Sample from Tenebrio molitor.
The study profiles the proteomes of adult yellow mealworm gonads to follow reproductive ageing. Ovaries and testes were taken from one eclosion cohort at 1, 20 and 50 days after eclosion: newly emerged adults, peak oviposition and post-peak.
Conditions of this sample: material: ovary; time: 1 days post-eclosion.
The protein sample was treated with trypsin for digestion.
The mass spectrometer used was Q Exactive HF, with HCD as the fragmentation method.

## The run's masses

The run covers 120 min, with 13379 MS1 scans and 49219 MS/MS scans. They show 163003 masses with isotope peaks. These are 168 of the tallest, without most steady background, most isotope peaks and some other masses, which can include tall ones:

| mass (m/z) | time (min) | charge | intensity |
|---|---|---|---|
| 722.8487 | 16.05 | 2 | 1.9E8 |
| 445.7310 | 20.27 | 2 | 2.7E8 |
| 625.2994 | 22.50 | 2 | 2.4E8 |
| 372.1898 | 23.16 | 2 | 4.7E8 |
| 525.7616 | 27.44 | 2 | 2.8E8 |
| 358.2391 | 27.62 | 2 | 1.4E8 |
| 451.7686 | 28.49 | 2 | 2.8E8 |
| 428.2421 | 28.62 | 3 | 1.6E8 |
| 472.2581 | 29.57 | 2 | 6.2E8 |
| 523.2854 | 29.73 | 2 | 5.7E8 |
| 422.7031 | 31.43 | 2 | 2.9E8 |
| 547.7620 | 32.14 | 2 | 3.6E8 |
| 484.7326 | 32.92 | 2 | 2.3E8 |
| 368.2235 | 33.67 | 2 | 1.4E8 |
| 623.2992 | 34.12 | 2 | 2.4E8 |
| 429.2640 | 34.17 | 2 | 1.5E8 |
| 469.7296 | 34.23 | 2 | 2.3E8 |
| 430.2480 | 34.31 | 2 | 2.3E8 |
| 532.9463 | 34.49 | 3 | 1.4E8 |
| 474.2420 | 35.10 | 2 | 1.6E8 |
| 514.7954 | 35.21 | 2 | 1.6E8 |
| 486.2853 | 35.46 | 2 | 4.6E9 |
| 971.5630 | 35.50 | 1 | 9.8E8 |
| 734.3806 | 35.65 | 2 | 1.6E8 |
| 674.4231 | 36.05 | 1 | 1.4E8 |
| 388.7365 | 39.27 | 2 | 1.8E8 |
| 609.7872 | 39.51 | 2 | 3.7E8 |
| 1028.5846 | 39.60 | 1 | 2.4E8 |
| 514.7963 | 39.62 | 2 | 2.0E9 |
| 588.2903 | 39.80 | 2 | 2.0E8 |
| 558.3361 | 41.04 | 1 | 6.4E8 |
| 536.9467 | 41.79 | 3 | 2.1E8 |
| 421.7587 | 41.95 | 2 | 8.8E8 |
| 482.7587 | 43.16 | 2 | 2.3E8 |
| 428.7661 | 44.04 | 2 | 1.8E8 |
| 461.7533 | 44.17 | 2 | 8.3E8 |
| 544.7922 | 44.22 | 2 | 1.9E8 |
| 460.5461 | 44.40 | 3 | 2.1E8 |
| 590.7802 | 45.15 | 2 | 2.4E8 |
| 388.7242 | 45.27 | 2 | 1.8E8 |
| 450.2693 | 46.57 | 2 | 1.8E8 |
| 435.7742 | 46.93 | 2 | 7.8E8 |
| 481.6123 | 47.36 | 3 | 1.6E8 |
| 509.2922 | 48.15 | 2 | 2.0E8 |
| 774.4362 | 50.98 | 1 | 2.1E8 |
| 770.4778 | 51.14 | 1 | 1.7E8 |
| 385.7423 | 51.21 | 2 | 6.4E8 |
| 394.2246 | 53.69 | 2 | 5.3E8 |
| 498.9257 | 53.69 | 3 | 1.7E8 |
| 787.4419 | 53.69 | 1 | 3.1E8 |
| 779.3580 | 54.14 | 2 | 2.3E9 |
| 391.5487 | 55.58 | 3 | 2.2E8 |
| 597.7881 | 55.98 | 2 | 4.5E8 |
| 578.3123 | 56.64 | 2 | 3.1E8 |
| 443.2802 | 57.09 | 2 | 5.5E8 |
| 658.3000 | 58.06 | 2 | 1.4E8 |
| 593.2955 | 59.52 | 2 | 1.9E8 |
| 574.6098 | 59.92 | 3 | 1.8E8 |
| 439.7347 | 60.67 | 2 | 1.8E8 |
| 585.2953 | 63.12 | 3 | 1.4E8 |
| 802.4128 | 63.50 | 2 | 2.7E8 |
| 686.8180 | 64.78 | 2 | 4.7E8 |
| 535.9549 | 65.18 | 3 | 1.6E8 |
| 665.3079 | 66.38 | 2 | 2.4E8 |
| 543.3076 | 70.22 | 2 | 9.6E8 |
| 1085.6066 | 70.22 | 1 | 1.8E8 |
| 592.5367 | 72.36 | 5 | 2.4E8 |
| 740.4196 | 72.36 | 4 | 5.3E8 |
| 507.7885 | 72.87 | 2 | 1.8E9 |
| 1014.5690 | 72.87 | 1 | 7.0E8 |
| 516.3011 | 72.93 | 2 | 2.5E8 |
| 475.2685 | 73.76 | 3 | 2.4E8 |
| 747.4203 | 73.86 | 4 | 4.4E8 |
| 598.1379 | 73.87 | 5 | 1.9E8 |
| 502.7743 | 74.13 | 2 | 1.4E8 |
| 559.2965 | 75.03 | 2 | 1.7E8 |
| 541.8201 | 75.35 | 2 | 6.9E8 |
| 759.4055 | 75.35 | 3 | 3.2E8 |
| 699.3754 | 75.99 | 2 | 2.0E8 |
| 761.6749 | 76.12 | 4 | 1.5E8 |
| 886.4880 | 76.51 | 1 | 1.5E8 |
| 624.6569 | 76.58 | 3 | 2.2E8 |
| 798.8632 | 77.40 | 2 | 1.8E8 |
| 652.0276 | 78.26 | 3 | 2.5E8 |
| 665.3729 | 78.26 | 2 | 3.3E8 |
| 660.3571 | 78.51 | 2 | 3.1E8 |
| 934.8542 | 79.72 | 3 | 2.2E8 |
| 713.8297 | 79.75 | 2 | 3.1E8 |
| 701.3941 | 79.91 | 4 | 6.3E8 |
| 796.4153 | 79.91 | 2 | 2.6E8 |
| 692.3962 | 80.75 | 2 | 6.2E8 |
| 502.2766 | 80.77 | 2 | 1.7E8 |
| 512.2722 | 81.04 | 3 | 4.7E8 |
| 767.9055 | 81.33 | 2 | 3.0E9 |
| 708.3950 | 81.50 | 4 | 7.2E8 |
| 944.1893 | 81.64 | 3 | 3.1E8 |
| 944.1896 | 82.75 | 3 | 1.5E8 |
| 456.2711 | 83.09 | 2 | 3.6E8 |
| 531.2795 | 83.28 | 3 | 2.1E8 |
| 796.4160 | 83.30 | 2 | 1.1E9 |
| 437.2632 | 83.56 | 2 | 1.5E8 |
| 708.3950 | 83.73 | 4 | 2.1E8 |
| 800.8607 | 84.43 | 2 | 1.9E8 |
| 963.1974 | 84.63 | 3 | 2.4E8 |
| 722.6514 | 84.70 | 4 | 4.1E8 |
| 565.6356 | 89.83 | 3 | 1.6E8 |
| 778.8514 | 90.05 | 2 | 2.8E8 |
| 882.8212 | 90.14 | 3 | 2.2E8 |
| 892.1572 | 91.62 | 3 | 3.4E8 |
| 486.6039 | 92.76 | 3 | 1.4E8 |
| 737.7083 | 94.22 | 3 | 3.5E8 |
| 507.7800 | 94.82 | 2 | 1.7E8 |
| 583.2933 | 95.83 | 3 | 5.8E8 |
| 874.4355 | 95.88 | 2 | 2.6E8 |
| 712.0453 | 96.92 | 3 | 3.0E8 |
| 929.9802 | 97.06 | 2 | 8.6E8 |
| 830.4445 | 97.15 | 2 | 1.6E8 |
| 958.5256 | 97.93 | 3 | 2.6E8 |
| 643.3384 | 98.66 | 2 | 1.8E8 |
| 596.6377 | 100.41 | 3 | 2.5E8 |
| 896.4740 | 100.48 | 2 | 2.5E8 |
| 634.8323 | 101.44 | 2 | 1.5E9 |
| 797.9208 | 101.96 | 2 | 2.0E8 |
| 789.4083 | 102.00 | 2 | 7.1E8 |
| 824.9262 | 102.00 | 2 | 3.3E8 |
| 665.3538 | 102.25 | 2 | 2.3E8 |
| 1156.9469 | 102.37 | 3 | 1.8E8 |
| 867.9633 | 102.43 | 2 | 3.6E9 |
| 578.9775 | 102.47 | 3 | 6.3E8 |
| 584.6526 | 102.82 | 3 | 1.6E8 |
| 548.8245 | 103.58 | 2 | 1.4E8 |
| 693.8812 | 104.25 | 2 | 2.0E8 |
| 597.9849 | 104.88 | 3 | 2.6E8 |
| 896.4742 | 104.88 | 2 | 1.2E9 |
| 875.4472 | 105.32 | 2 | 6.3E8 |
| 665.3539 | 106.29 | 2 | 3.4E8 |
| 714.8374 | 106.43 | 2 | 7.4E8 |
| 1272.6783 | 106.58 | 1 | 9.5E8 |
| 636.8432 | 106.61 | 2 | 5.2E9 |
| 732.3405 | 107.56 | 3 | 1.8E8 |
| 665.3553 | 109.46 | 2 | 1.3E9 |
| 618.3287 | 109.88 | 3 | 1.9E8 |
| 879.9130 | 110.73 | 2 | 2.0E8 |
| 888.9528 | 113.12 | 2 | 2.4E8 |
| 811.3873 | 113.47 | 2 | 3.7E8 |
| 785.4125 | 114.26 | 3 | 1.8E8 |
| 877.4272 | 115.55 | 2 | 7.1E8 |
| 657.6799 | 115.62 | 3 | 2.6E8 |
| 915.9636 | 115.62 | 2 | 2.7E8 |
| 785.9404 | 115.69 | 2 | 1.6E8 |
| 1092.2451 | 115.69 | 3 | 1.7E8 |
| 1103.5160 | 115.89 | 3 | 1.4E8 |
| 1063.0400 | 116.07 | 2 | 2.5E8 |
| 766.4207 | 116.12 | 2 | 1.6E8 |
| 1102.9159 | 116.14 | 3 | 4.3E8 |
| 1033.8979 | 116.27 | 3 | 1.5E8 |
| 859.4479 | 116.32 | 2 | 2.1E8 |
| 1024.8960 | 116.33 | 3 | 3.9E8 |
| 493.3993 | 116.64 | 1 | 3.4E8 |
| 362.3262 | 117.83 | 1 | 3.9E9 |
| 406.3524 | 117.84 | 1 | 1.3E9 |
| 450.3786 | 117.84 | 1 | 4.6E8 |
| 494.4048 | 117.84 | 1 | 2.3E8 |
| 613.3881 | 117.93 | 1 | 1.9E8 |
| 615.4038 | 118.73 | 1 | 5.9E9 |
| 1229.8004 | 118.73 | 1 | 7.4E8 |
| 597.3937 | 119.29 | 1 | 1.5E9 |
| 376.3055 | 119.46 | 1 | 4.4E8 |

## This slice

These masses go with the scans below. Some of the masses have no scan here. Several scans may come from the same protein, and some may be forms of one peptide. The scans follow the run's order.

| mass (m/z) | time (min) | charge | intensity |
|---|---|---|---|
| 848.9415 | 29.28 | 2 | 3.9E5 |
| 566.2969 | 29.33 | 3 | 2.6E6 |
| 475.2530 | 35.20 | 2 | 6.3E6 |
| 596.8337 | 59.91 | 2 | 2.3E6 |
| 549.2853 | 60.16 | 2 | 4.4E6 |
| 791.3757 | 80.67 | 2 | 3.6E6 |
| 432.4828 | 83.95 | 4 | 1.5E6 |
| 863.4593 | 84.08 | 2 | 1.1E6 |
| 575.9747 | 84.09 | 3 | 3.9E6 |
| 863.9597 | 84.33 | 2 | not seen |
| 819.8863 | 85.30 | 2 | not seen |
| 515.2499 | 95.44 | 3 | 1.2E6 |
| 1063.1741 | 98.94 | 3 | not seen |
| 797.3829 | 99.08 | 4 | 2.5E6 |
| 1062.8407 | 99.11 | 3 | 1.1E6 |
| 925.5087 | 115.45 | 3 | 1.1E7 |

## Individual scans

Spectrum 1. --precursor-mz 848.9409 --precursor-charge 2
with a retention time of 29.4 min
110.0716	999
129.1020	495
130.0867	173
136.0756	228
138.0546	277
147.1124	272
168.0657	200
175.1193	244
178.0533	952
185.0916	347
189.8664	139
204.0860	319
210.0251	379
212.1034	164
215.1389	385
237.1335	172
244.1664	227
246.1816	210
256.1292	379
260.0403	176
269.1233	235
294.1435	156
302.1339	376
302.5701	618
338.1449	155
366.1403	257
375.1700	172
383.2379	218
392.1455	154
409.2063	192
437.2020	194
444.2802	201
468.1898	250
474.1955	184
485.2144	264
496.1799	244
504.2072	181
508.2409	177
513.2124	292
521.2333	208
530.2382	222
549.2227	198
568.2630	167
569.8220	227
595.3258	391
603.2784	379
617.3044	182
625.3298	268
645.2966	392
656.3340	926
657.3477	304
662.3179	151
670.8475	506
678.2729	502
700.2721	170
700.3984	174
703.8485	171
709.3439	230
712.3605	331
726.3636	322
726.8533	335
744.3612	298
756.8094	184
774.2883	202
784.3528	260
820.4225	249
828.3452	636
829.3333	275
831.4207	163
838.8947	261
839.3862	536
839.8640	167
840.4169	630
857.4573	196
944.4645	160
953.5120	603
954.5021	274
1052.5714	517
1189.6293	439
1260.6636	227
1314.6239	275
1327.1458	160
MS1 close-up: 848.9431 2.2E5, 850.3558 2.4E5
Assigned peaks: 110.07 (imm. H) | 129.10 (y(1)-H2O) | 130.09 (y(1)-NH3) | 136.08 (imm. Y) | 147.11 (y(1)) | 185.09 (b(2)-H2O) | 246.18 (y(2)) | 256.13 (b(3)-H2O) | 383.24 (y(3)) | 409.21 (a(4)) | 437.20 (b(4)) | 508.24 (b(5)) | 595.33 (y(10)^2) | 617.30 (a(6)) | 625.33 (y(5)) | 645.30 (b(6)) | 703.85 (y(12)-NH3^2) | 726.36 (b(13)^2) | 744.36 (b(7)) | 840.42 (y(7)) | 857.46 (b(8)) | 953.51 (y(8)) | 1052.57 (y(9)) | 1189.63 (y(10)) | 1260.66 (y(11)) | 1314.62 (b(12))
Candidate sequences:
  TTAYAHVLNTNQHVK	high, 99%

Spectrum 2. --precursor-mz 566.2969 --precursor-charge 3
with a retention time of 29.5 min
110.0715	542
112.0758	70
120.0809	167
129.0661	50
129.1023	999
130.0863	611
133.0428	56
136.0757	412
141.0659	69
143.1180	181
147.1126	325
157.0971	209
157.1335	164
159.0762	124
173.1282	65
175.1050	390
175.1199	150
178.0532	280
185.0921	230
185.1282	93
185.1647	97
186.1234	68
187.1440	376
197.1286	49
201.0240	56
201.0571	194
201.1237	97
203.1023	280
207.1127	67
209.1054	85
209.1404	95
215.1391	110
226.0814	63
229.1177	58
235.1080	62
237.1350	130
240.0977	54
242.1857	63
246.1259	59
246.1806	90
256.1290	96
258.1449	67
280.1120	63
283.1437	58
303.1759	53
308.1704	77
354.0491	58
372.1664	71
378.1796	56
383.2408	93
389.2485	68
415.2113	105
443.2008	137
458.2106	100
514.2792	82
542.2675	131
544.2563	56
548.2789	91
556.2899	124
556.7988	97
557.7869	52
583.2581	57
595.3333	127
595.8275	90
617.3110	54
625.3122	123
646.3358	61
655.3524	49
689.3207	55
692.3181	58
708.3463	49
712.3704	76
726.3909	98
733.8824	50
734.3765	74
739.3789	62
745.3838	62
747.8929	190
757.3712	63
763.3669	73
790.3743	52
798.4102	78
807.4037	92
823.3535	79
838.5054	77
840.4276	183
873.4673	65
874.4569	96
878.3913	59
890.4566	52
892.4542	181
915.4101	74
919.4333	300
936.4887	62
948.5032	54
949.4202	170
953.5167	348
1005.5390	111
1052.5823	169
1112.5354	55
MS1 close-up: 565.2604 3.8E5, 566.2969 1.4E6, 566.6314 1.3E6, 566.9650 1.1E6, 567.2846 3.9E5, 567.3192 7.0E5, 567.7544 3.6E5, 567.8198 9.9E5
The same neutral mass as scan 1, at another charge and at about the same time. Recurring here: that scan's y(1), y(2), y(3), y(7), y(8), y(9) and y(10)^2.
Assigned peaks: 110.07 (imm. H) | 129.10 (y(1)-H2O) | 130.09 (y(1)-NH3) | 136.08 (imm. Y) | 147.11 (y(1)) | 175.11 (a(2)) | 185.09 (b(2)-H2O) | 203.10 (b(2)) | 246.18 (y(2)) | 256.13 (b(3)-H2O) | 308.17 (internal AHV) | 372.17 (internal YAH) | 383.24 (y(3)) | 443.20 (internal AYAH) | 595.33 (y(10)^2) | 712.37 (y(12)^2) | 726.39 (y(6)) | 739.38 (y(13)-NH3^2) | 747.89 (y(13)^2) | 798.41 (y(14)^2) | 840.43 (y(7)) | 936.49 (y(8)-NH3) | 953.52 (y(8)) | 1052.58 (y(9))
Candidate sequences:
  TTAYAHVLNTNQHVK	high, 99%

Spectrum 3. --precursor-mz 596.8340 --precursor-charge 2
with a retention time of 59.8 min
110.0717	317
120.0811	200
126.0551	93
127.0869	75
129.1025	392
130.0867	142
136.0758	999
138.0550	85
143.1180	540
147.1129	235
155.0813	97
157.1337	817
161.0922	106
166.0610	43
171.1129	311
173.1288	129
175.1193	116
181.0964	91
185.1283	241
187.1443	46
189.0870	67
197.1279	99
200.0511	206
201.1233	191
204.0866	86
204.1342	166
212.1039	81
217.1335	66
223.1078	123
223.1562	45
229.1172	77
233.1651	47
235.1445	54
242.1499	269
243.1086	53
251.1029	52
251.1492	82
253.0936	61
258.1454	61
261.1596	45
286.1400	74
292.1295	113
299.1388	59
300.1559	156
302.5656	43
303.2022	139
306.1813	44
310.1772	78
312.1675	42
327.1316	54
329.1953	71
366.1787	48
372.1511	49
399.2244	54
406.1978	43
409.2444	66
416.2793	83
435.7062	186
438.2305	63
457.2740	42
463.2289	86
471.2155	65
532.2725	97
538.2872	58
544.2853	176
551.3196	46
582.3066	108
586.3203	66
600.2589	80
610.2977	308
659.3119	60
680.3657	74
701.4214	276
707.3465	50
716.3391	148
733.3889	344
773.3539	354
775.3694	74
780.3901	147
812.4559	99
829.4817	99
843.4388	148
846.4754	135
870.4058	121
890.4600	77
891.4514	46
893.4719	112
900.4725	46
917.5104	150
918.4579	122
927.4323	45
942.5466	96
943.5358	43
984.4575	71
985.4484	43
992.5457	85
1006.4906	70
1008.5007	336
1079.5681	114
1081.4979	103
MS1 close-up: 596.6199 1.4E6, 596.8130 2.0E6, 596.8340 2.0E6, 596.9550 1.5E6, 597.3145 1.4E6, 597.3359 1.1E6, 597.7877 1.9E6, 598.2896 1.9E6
Assigned peaks: 129.10 (y(1)-H2O) | 130.09 (y(1)-NH3) | 136.08 (imm. Y) | 147.11 (y(1)) | 173.13 (a(2)) | 201.12 (b(2)) | 204.13 (y(2)) | 286.14 (internal GEV) | 303.20 (y(3)) | 399.22 (internal GEVI) | 416.28 (y(4)) | 701.42 (y(7)) | 812.46 (y(8)-NH3) | 829.48 (y(8)) | 890.46 (b(8)) | 992.55 (y(9)) | 1079.57 (y(10))
Candidate sequences:
  ISYQGEVIVGK	high, 99%
Likely co-fragmented peptide: AIDLNQEVYK, charge 2, m/z 596.81; its peaks: 185.13 (b(2)) | 300.16 (b(3)) | 310.18 (y(2)) | 409.24 (y(3)) | 538.29 (y(4)) | 780.39 (y(6)) | 893.47 (y(7)) | 1008.50 (y(8))

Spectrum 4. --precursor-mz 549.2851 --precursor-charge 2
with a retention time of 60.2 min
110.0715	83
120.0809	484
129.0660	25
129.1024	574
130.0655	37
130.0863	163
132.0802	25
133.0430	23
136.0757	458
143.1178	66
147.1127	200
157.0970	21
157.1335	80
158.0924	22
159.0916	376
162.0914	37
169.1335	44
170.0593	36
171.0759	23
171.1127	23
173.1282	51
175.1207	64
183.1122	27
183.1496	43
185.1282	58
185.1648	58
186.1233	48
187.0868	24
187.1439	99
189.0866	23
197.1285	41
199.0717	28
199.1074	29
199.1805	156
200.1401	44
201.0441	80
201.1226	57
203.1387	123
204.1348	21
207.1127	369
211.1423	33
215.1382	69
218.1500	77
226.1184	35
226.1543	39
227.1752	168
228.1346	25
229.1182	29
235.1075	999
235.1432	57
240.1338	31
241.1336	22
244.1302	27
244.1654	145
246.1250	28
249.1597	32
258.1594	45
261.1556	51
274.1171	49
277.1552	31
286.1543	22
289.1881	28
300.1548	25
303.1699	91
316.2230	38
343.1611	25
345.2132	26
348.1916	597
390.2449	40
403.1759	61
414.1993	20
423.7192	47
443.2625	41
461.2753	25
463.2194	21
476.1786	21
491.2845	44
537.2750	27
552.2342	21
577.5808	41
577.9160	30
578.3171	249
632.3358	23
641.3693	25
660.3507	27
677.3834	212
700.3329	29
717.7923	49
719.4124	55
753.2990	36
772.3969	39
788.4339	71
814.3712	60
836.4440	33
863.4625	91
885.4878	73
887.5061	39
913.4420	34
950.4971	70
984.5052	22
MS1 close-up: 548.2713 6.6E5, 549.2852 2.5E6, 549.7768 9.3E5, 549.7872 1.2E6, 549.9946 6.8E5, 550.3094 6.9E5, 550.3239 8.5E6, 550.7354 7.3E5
Assigned peaks: 120.08 (imm. F) | 129.10 (y(1)-H2O) | 130.09 (y(1)-NH3) | 147.11 (y(1)) | 159.09 (imm. W) | 171.08 (internal ST-H2O) | 189.09 (internal ST) | 200.14 (y(2)-H2O) | 201.12 (y(2)-NH3) | 207.11 (a(2)) | 218.15 (y(2)) | 226.12 (internal TAA-H2O) | 235.11 (b(2)) | 244.13 (internal TAA) | 246.13 (internal SW-CO) | 258.16 (internal WV-CO) | 274.12 (internal SW) | 286.15 (internal WV) | 289.19 (y(3)) | 403.18 (b(3)-H2O) | 423.72 (y(8)-NH3^2) | 491.28 (y(5)) | 578.32 (y(6)) | 660.35 (y(7)-NH3) | 677.38 (y(7)) | 863.46 (y(8)) | 950.50 (y(9))
Candidate sequences:
  FSWVSTTAAK	high, 99%

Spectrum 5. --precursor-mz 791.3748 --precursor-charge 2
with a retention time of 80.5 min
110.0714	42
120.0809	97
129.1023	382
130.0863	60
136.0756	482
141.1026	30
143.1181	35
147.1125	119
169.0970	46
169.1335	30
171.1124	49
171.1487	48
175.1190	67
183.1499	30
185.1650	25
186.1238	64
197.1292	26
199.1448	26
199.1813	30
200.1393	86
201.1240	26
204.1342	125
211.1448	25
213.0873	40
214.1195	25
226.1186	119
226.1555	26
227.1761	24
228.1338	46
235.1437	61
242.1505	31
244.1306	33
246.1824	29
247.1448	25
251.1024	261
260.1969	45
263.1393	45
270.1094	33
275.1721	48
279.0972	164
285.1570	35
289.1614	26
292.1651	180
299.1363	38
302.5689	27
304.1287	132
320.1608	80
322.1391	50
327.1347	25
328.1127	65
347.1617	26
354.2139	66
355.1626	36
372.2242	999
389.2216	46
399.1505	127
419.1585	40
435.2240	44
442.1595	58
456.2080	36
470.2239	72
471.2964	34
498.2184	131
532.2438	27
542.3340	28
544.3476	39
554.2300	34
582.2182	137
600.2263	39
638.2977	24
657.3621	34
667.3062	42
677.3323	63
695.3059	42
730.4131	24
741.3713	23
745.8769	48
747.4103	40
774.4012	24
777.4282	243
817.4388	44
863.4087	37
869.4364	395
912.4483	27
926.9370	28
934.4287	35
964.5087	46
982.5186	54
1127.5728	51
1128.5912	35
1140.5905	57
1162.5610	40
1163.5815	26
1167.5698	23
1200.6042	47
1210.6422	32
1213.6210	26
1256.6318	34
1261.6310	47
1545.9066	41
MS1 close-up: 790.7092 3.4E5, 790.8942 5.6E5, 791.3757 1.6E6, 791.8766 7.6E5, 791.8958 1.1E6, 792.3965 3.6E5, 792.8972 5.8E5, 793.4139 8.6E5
Assigned peaks: 129.10 (y(1)-H2O) | 130.09 (y(1)-NH3) | 136.08 (imm. Y) | 141.10 (internal PA-CO) | 143.12 (internal AV-CO) | 147.11 (y(1)) | 169.10 (internal PA) | 169.13 (internal VP-CO) | 171.11 (internal AV) | 183.15 (internal IP-CO) | 186.12 (y(2)-H2O) | 197.13 (internal VP) | 204.13 (y(2)) | 211.14 (internal IP) | 213.09 (internal PD) | 226.12 (internal PAG) | 251.10 (a(2)) | 275.17 (y(3)) | 279.10 (b(2)) | 299.14 (internal YY-CO) | 304.13 (internal YGT-H2O) | 322.14 (internal YGT) | 327.13 (internal YY) | 328.11 (internal PDD) | 354.21 (y(4)-H2O) | 372.22 (y(4)) | 399.15 (internal PDDA) | 435.22 (y(9)^2) | 442.16 (b(3)) | 471.30 (y(5)) | 498.22 (internal PDDAV) | 542.33 (y(6)) | 582.22 (b(5)-H2O) | 600.23 (b(5)) | 657.36 (y(7)) | 695.31 (b(6)-H2O) | 869.44 (y(9)) | 964.51 (y(10)-H2O) | 982.52 (y(10)) | 1140.59 (y(12))
Candidate sequences:
  DYYGTIPDDAVPAGK	high, 99%

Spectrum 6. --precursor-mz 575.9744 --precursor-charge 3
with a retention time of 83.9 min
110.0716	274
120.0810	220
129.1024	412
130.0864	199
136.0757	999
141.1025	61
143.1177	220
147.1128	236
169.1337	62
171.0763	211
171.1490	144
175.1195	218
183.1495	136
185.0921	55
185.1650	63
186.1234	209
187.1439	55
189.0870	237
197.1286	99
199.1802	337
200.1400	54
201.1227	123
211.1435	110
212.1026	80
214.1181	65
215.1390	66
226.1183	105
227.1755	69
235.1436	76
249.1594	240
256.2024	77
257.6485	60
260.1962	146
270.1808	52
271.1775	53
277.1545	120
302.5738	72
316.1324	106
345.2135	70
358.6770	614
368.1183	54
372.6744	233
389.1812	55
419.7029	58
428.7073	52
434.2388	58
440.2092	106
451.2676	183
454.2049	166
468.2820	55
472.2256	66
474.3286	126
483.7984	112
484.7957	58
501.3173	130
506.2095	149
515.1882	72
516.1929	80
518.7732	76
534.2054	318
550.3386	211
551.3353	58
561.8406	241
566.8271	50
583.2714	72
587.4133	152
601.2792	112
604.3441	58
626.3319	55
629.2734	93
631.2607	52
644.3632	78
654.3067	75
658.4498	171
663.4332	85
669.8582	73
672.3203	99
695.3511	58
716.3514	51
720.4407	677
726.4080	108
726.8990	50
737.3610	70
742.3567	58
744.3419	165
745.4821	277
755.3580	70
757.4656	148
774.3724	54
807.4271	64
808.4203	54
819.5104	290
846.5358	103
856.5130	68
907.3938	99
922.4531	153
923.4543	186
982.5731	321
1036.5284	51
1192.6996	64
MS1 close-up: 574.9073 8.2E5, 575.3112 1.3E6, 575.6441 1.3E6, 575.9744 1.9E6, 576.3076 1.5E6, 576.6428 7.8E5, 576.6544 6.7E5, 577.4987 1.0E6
Assigned peaks: 110.07 (imm. H) | 136.08 (imm. Y) | 175.12 (y(1)) | 270.18 (internal VGL) | 271.18 (y(2)-NH3) | 316.13 (b(6)^2) | 372.67 (b(7)^2) | 434.24 (y(3)-NH3) | 451.27 (y(3)) | 454.20 (b(8)^2) | 506.21 (a(5)) | 516.19 (b(5)-H2O) | 534.21 (b(5)) | 550.34 (y(4)) | 631.26 (b(6)) | 716.35 (a(7)) | 720.44 (y(6)) | 744.34 (b(7)) | 819.51 (y(7)) | 907.39 (b(8)) | 982.57 (y(8)) | 1192.70 (y(10))
Candidate sequences:
  DSHGHPLYVGLVYIR	high, 99%

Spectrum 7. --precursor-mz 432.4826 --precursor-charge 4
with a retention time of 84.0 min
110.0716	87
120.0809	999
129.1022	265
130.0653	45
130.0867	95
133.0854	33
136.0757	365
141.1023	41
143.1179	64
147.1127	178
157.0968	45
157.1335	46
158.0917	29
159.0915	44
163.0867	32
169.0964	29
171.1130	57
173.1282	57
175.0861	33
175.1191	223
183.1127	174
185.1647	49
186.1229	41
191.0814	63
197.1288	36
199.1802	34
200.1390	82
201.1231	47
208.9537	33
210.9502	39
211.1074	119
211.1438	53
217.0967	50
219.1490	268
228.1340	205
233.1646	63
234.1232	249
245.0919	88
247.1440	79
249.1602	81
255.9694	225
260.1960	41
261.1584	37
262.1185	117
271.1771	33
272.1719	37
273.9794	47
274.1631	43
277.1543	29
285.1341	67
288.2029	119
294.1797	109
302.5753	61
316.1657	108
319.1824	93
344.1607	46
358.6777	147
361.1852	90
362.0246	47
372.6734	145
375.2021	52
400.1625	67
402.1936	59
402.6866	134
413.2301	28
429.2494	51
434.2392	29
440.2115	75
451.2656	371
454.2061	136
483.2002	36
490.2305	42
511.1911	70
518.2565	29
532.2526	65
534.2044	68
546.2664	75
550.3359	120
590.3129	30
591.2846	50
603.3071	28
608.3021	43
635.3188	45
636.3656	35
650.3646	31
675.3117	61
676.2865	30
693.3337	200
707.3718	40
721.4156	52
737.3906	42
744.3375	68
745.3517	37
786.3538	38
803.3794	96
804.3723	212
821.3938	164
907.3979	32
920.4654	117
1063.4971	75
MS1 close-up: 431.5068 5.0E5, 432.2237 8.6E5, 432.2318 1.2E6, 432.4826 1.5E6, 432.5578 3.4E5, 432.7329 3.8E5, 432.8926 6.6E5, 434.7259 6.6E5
Assigned peaks: 110.07 (imm. H) | 136.08 (imm. Y) | 158.09 (y(1)-NH3) | 175.12 (y(1)) | 271.18 (y(2)-NH3) | 288.20 (y(2)) | 372.67 (b(7)^2) | 434.24 (y(3)-NH3) | 451.27 (y(3)) | 454.21 (b(8)^2) | 532.25 (b(10)^2) | 534.20 (b(5)) | 550.34 (y(4)) | 744.34 (b(7)) | 907.40 (b(8)) | 1063.50 (b(10))
Candidate sequences:
  DSHGHPLYVGLVYIR picked at isotope +1	high, 99%

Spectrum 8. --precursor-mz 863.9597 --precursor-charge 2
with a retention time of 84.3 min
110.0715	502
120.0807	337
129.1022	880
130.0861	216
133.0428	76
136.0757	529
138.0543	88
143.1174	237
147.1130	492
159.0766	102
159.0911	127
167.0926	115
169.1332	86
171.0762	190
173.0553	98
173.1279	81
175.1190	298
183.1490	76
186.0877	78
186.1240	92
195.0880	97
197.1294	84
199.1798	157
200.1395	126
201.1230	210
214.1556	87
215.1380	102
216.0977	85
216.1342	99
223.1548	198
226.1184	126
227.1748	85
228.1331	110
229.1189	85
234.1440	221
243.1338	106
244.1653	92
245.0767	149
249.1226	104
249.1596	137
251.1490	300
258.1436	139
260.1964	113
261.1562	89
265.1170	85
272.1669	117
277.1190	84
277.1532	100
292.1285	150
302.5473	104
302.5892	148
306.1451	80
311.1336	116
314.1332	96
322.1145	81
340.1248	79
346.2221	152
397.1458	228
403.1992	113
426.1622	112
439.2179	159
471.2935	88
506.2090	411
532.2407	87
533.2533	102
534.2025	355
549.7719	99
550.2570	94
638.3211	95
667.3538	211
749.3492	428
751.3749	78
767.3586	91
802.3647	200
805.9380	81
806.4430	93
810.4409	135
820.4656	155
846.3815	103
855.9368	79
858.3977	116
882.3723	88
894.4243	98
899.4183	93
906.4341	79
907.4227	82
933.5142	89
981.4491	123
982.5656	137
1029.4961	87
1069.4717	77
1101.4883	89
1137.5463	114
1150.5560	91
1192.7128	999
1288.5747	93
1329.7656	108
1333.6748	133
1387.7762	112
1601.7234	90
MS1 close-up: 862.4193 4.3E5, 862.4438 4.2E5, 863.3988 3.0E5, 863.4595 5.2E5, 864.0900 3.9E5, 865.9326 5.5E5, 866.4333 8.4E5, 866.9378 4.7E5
Assigned peaks: 110.07 (imm. H) | 136.08 (imm. Y) | 175.12 (y(1)) | 322.11 (b(3)-H2O) | 340.12 (b(3)) | 397.15 (b(4)) | 506.21 (a(5)) | 534.20 (b(5)) | 638.32 (b(12)^2) | 805.94 (y(14)^2) | 806.44 (y(14)^2 isotope) | 907.42 (b(8)) | 982.57 (y(8)) | 1192.71 (y(10)) | 1329.77 (y(11))
Candidate sequences:
  DSHGHPLYVGLVYIR picked at isotope +1	high, 99%

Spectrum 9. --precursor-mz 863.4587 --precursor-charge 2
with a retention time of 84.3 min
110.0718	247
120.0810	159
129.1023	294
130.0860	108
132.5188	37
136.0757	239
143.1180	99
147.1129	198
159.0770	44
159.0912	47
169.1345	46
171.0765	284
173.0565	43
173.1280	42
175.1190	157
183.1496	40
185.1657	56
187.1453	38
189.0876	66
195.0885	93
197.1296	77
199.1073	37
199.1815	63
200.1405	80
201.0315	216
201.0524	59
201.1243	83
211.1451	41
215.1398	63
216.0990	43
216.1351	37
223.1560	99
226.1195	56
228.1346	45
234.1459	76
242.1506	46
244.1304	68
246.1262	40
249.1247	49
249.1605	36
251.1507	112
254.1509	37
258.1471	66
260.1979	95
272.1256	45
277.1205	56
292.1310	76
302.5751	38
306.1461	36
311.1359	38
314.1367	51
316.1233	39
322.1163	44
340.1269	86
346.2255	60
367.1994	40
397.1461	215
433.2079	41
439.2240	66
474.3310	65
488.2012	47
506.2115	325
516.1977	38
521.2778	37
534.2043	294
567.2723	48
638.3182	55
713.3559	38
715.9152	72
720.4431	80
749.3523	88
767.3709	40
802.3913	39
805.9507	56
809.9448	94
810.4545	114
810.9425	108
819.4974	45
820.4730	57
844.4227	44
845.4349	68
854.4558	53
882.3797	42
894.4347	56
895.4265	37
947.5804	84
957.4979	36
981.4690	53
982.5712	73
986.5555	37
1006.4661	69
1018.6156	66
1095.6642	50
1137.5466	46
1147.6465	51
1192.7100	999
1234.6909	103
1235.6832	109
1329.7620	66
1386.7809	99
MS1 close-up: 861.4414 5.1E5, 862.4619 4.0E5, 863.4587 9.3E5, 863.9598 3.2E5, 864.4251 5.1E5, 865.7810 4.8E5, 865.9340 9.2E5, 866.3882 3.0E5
The same neutral mass as scan 6, in a different charge state and at about the same time. Recurring here: scan 6's b(5), y(1), y(6), y(7), y(8) and y(10).
Assigned peaks: 110.07 (imm. H) | 136.08 (imm. Y) | 175.12 (y(1)) | 322.12 (b(3)-H2O) | 340.13 (b(3)) | 397.15 (b(4)) | 506.21 (a(5)) | 516.20 (b(5)-H2O) | 534.20 (b(5)) | 638.32 (b(12)^2) | 720.44 (y(6)) | 805.95 (y(14)^2) | 819.50 (y(7)) | 854.46 (precursor-H2O^2) | 982.57 (y(8)) | 1006.47 (b(9)) | 1095.66 (y(9)) | 1192.71 (y(10)) | 1329.76 (y(11)) | 1386.78 (y(12))
Candidate sequences:
  DSHGHPLYVGLVYIR	high, 99%

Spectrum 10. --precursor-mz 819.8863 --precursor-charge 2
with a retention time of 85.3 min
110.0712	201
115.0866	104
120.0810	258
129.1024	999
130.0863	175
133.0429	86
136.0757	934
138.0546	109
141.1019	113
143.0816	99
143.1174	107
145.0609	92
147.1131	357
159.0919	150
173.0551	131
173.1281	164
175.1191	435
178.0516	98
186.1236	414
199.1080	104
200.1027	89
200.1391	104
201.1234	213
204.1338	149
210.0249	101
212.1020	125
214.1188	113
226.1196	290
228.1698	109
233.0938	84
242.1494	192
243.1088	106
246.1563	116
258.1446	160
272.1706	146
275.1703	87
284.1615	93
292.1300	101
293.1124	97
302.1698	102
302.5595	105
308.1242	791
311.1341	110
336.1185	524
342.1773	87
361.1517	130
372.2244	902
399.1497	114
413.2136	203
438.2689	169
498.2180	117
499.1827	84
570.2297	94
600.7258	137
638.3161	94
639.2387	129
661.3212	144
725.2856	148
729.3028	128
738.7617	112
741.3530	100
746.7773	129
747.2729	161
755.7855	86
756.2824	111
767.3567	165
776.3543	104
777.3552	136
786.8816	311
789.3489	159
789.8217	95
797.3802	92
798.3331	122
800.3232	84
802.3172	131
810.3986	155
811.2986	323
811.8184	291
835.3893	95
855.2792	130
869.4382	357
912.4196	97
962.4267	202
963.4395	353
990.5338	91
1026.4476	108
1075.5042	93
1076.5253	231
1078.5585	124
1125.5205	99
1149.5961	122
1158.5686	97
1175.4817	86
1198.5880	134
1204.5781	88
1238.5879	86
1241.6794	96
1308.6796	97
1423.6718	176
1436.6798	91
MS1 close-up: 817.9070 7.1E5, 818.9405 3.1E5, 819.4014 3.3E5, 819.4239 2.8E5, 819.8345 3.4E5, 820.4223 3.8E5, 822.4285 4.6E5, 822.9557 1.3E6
Against scan 5, this peptide measures about 57.02 Da heavier. Recurring here: that scan's y(1), y(2), y(3), y(4) and y(9). Shifted by that mass: scan 5's b(2) to 336.12, b(3) to 499.18.
Assigned peaks: 129.10 (y(1)-H2O) | 130.09 (y(1)-NH3) | 136.08 (imm. Y) | 145.06 (a(1)) | 147.11 (y(1)) | 173.06 (b(1)) | 186.12 (y(2)-H2O) | 204.13 (y(2)) | 226.12 (internal PAG) | 258.14 (y(3)-NH3) | 275.17 (y(3)) | 308.12 (a(2)) | 336.12 (b(2)) | 372.22 (y(4)) | 399.15 (internal PDDA) | 498.22 (internal PDDAV) | 499.18 (b(3)) | 639.24 (b(5)-H2O) | 869.44 (y(9))
Candidate sequences:
  (+57.02)-DYYGTIPDDAVPAGK	fairly high, 85%
  another sequence or form	very low, 15%

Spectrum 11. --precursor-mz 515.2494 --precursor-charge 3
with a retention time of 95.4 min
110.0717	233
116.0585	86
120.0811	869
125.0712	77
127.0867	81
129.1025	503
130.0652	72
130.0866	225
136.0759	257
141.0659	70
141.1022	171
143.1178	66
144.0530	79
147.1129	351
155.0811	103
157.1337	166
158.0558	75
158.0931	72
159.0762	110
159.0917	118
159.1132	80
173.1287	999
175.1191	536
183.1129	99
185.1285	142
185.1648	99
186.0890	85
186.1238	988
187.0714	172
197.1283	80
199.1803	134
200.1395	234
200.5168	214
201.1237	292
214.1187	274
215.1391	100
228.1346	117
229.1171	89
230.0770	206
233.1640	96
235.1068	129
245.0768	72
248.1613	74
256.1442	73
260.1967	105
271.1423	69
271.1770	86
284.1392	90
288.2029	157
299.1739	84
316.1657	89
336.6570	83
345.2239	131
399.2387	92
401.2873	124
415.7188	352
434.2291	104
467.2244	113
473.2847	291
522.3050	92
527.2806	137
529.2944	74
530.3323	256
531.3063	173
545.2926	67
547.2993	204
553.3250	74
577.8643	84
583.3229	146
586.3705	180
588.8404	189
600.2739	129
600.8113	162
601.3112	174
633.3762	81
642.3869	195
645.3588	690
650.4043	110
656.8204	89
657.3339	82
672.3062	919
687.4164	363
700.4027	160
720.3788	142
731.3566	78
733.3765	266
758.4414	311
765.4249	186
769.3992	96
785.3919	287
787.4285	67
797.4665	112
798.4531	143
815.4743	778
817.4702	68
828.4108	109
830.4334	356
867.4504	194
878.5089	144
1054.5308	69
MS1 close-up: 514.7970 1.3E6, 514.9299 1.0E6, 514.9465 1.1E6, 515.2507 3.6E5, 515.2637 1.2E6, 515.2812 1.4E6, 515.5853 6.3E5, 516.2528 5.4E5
Assigned peaks: no assignments
Candidate sequences: no peptide assigned

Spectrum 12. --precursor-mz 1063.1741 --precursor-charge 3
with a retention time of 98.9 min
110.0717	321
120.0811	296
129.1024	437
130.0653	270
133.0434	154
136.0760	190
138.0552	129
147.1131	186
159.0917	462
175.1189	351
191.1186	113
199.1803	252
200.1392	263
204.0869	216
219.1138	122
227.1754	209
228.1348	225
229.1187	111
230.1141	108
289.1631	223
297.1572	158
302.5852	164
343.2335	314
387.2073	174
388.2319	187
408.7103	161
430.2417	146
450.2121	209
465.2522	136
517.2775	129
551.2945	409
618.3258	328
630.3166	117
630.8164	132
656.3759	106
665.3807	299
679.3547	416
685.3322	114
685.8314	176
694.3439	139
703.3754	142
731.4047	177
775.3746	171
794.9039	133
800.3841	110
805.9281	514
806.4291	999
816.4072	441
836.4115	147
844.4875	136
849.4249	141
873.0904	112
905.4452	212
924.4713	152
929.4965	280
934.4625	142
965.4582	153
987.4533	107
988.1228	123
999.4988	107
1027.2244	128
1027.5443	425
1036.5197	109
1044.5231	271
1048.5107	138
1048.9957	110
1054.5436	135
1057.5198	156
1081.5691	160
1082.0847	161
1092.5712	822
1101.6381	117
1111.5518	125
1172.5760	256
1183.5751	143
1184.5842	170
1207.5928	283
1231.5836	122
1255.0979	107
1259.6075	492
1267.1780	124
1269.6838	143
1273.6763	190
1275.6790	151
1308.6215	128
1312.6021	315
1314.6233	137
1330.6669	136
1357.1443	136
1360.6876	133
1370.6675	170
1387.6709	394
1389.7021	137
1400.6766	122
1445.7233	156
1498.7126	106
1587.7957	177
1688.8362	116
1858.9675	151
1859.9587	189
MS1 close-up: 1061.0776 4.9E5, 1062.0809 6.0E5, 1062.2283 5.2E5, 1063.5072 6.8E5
Assigned peaks: 110.07 (imm. H) | 120.08 (imm. F) | 133.04 (imm. C(cam)) | 136.08 (imm. Y) | 159.09 (imm. W) | 175.12 (y(1)) | 199.18 (a(2)) | 227.18 (b(2)) | 289.16 (y(2)) | 387.21 (b(3)) | 388.23 (y(3)) | 408.71 (y(6)^2) | 450.21 (internal SPHQ) | 465.25 (y(7)^2) | 551.29 (y(4)) | 630.32 (y(10)^2) | 630.82 (y(10)^2 isotope) | 679.35 (y(5)) | 685.33 (y(11)-H2O^2) | 685.83 (y(11)-NH3^2) | 694.34 (y(11)^2) | 816.41 (y(6)) | 836.41 (b(7)) | 929.50 (y(7)) | 965.46 (b(8)) | 987.45 (y(24)^3) | 1044.52 (y(8)) | 1111.55 (y(18)^2) | 1172.58 (y(9)) | 1183.58 (b(10)) | 1184.58 (b(10) isotope) | 1231.58 (y(20)-NH3^2) | 1259.61 (y(10)) | 1308.62 (y(21)^2) | 1312.60 (b(11)) | 1357.14 (y(22)^2) | 1370.67 (y(11)-NH3) | 1387.67 (y(11)) | 1400.68 (y(23)^2) | 1587.80 (y(13)) | 1688.84 (y(14))
Candidate sequences:
  ILC(+57.02)SPHQEAFEWTSIQSQDLHQYVNR picked at isotope +1	high, 99%

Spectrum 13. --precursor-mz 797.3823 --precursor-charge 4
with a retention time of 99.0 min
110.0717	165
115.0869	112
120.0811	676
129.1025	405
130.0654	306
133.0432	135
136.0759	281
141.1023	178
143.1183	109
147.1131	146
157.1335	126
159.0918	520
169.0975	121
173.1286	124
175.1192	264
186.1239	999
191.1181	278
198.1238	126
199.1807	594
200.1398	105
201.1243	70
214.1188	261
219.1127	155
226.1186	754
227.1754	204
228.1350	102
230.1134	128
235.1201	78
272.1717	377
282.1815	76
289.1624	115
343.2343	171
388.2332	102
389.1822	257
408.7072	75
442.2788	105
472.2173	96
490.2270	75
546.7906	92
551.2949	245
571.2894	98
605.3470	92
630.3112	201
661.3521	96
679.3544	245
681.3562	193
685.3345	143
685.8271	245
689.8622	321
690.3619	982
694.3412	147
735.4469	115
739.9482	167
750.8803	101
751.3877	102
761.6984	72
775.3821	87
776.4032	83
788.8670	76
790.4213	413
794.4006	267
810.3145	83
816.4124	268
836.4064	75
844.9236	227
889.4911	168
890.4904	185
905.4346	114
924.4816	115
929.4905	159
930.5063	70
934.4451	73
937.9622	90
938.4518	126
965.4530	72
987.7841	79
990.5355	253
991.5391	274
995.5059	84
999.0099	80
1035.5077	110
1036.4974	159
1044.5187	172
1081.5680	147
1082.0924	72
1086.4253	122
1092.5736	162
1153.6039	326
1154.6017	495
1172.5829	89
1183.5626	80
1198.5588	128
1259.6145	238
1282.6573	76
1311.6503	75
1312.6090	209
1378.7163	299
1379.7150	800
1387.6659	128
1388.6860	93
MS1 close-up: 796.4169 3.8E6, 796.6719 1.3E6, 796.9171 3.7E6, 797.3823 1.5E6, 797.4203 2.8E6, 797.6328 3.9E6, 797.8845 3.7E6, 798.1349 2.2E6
Assigned peaks: 110.07 (imm. H) | 120.08 (imm. F) | 133.04 (imm. C(cam)) | 136.08 (imm. Y) | 159.09 (imm. W) | 175.12 (y(1)) | 199.18 (a(2)) | 227.18 (b(2)) | 289.16 (y(2)) | 388.23 (y(3)) | 408.71 (y(6)^2) | 551.29 (y(4)) | 571.29 (b(5)) | 630.31 (y(10)^2) | 679.35 (y(5)) | 685.33 (y(11)-H2O^2) | 685.83 (y(11)-NH3^2) | 694.34 (y(11)^2) | 750.88 (y(12)^2) | 751.39 (y(12)^2 isotope) | 794.40 (y(13)^2) | 816.41 (y(6)) | 836.41 (b(7)) | 844.92 (y(14)^2) | 929.49 (y(7)) | 937.96 (y(15)^2) | 965.45 (b(8)) | 1036.50 (b(9)) | 1044.52 (y(8)) | 1172.58 (y(9)) | 1183.56 (b(10)) | 1259.61 (y(10)) | 1312.61 (b(11)) | 1387.67 (y(11))
Candidate sequences:
  ILC(+57.02)SPHQEAFEWTSIQSQDLHQYVNR	high, 99%

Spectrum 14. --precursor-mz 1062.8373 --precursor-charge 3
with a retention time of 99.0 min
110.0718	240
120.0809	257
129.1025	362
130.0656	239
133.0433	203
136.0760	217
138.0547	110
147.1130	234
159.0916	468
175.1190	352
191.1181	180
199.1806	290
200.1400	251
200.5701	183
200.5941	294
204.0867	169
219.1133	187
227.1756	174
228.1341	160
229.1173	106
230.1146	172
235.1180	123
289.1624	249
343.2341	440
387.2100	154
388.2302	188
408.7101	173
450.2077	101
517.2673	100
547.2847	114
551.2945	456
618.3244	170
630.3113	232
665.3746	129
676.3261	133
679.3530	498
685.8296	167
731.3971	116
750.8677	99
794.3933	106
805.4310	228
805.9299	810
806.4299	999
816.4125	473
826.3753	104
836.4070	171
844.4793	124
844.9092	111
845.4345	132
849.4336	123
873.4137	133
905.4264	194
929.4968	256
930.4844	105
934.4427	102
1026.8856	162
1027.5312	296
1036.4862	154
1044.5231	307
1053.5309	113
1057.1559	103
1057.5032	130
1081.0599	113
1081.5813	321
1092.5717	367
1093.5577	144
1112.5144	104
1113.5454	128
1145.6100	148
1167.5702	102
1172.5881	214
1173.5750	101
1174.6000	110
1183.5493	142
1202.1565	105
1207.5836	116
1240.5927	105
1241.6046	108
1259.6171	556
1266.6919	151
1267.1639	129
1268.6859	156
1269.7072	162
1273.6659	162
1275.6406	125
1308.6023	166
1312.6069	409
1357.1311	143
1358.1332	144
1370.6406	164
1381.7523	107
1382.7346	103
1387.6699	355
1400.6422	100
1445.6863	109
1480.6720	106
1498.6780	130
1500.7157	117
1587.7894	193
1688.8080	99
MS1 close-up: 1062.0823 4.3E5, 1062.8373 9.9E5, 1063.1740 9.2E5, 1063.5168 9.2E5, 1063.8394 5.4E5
Same neutral mass as scan 13, at another charge and at about the same time. Recurring here: that scan's y(6)^2, y(7), y(8), y(9), y(10), y(10)^2, y(11) and y(13)^2.
Assigned peaks: 110.07 (imm. H) | 120.08 (imm. F) | 133.04 (imm. C(cam)) | 136.08 (imm. Y) | 159.09 (imm. W) | 175.12 (y(1)) | 191.12 (internal AF-CO) | 199.18 (a(2)) | 219.11 (internal AF) | 227.18 (b(2)) | 229.12 (internal DL) | 235.12 (internal PH) | 289.16 (y(2)) | 387.21 (b(3)) | 388.23 (y(3)) | 408.71 (y(6)^2) | 450.21 (internal SPHQ) | 551.29 (y(4)) | 630.31 (y(10)^2) | 679.35 (y(5)) | 685.83 (y(11)-NH3^2) | 794.39 (y(13)^2) | 816.41 (y(6)) | 836.41 (b(7)) | 929.50 (y(7)) | 1036.49 (b(9)) | 1044.52 (y(8)) | 1057.16 (precursor-NH3^3) | 1172.59 (y(9)) | 1183.55 (b(10)) | 1241.60 (y(10)-H2O) | 1259.62 (y(10)) | 1308.60 (y(21)^2) | 1312.61 (b(11)) | 1357.13 (y(22)^2) | 1370.64 (y(11)-NH3) | 1387.67 (y(11)) | 1400.64 (y(23)^2) | 1480.67 (y(24)^2) | 1498.68 (b(12)) | 1587.79 (y(13))
Candidate sequences:
  ILC(+57.02)SPHQEAFEWTSIQSQDLHQYVNR	high, 99%

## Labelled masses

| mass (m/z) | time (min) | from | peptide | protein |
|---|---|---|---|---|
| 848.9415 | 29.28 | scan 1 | TTAYAHVLNTNQHVK | Uncharacterized protein (A0A8J6H805) |
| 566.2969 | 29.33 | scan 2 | TTAYAHVLNTNQHVK | Uncharacterized protein (A0A8J6H805) |
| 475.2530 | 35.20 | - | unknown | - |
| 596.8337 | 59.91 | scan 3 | ISYQGEVIVGK | Uncharacterized protein (A0A8J6H805) |
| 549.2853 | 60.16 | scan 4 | FSWVSTTAAK | Uncharacterized protein (A0A8J6H805) |
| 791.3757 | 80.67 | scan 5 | DYYGTIPDDAVPAGK | Uncharacterized protein (A0A8J6H805) |
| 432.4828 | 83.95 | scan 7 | DSHGHPLYVGLVYIR picked at isotope +1 | Uncharacterized protein (A0A8J6H805) |
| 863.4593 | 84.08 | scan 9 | DSHGHPLYVGLVYIR | Uncharacterized protein (A0A8J6H805) |
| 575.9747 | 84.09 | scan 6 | DSHGHPLYVGLVYIR | Uncharacterized protein (A0A8J6H805) |
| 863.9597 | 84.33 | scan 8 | DSHGHPLYVGLVYIR picked at isotope +1 | Uncharacterized protein (A0A8J6H805) |
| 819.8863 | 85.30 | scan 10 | (+57.02)-DYYGTIPDDAVPAGK | Uncharacterized protein (A0A8J6H805) |
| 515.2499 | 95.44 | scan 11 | unknown | - |
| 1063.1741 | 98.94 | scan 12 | ILC(+57.02)SPHQEAFEWTSIQSQDLHQYVNR picked at isotope +1 | Uncharacterized protein (A0A8J6H805) |
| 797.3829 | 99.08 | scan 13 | ILC(+57.02)SPHQEAFEWTSIQSQDLHQYVNR | Uncharacterized protein (A0A8J6H805) |
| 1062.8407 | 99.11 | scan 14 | ILC(+57.02)SPHQEAFEWTSIQSQDLHQYVNR | Uncharacterized protein (A0A8J6H805) |
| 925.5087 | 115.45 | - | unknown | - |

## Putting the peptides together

- Scans 1, 2, 3, 4, 5, 6, 7, 8, 9, 10, 12, 13 and 14: 6 peptides of Uncharacterized protein (GEV33_013229, A0A8J6H805). These scans cover residues 98-107, 133-143, 629-658 and 676-716 of its 1000 residues.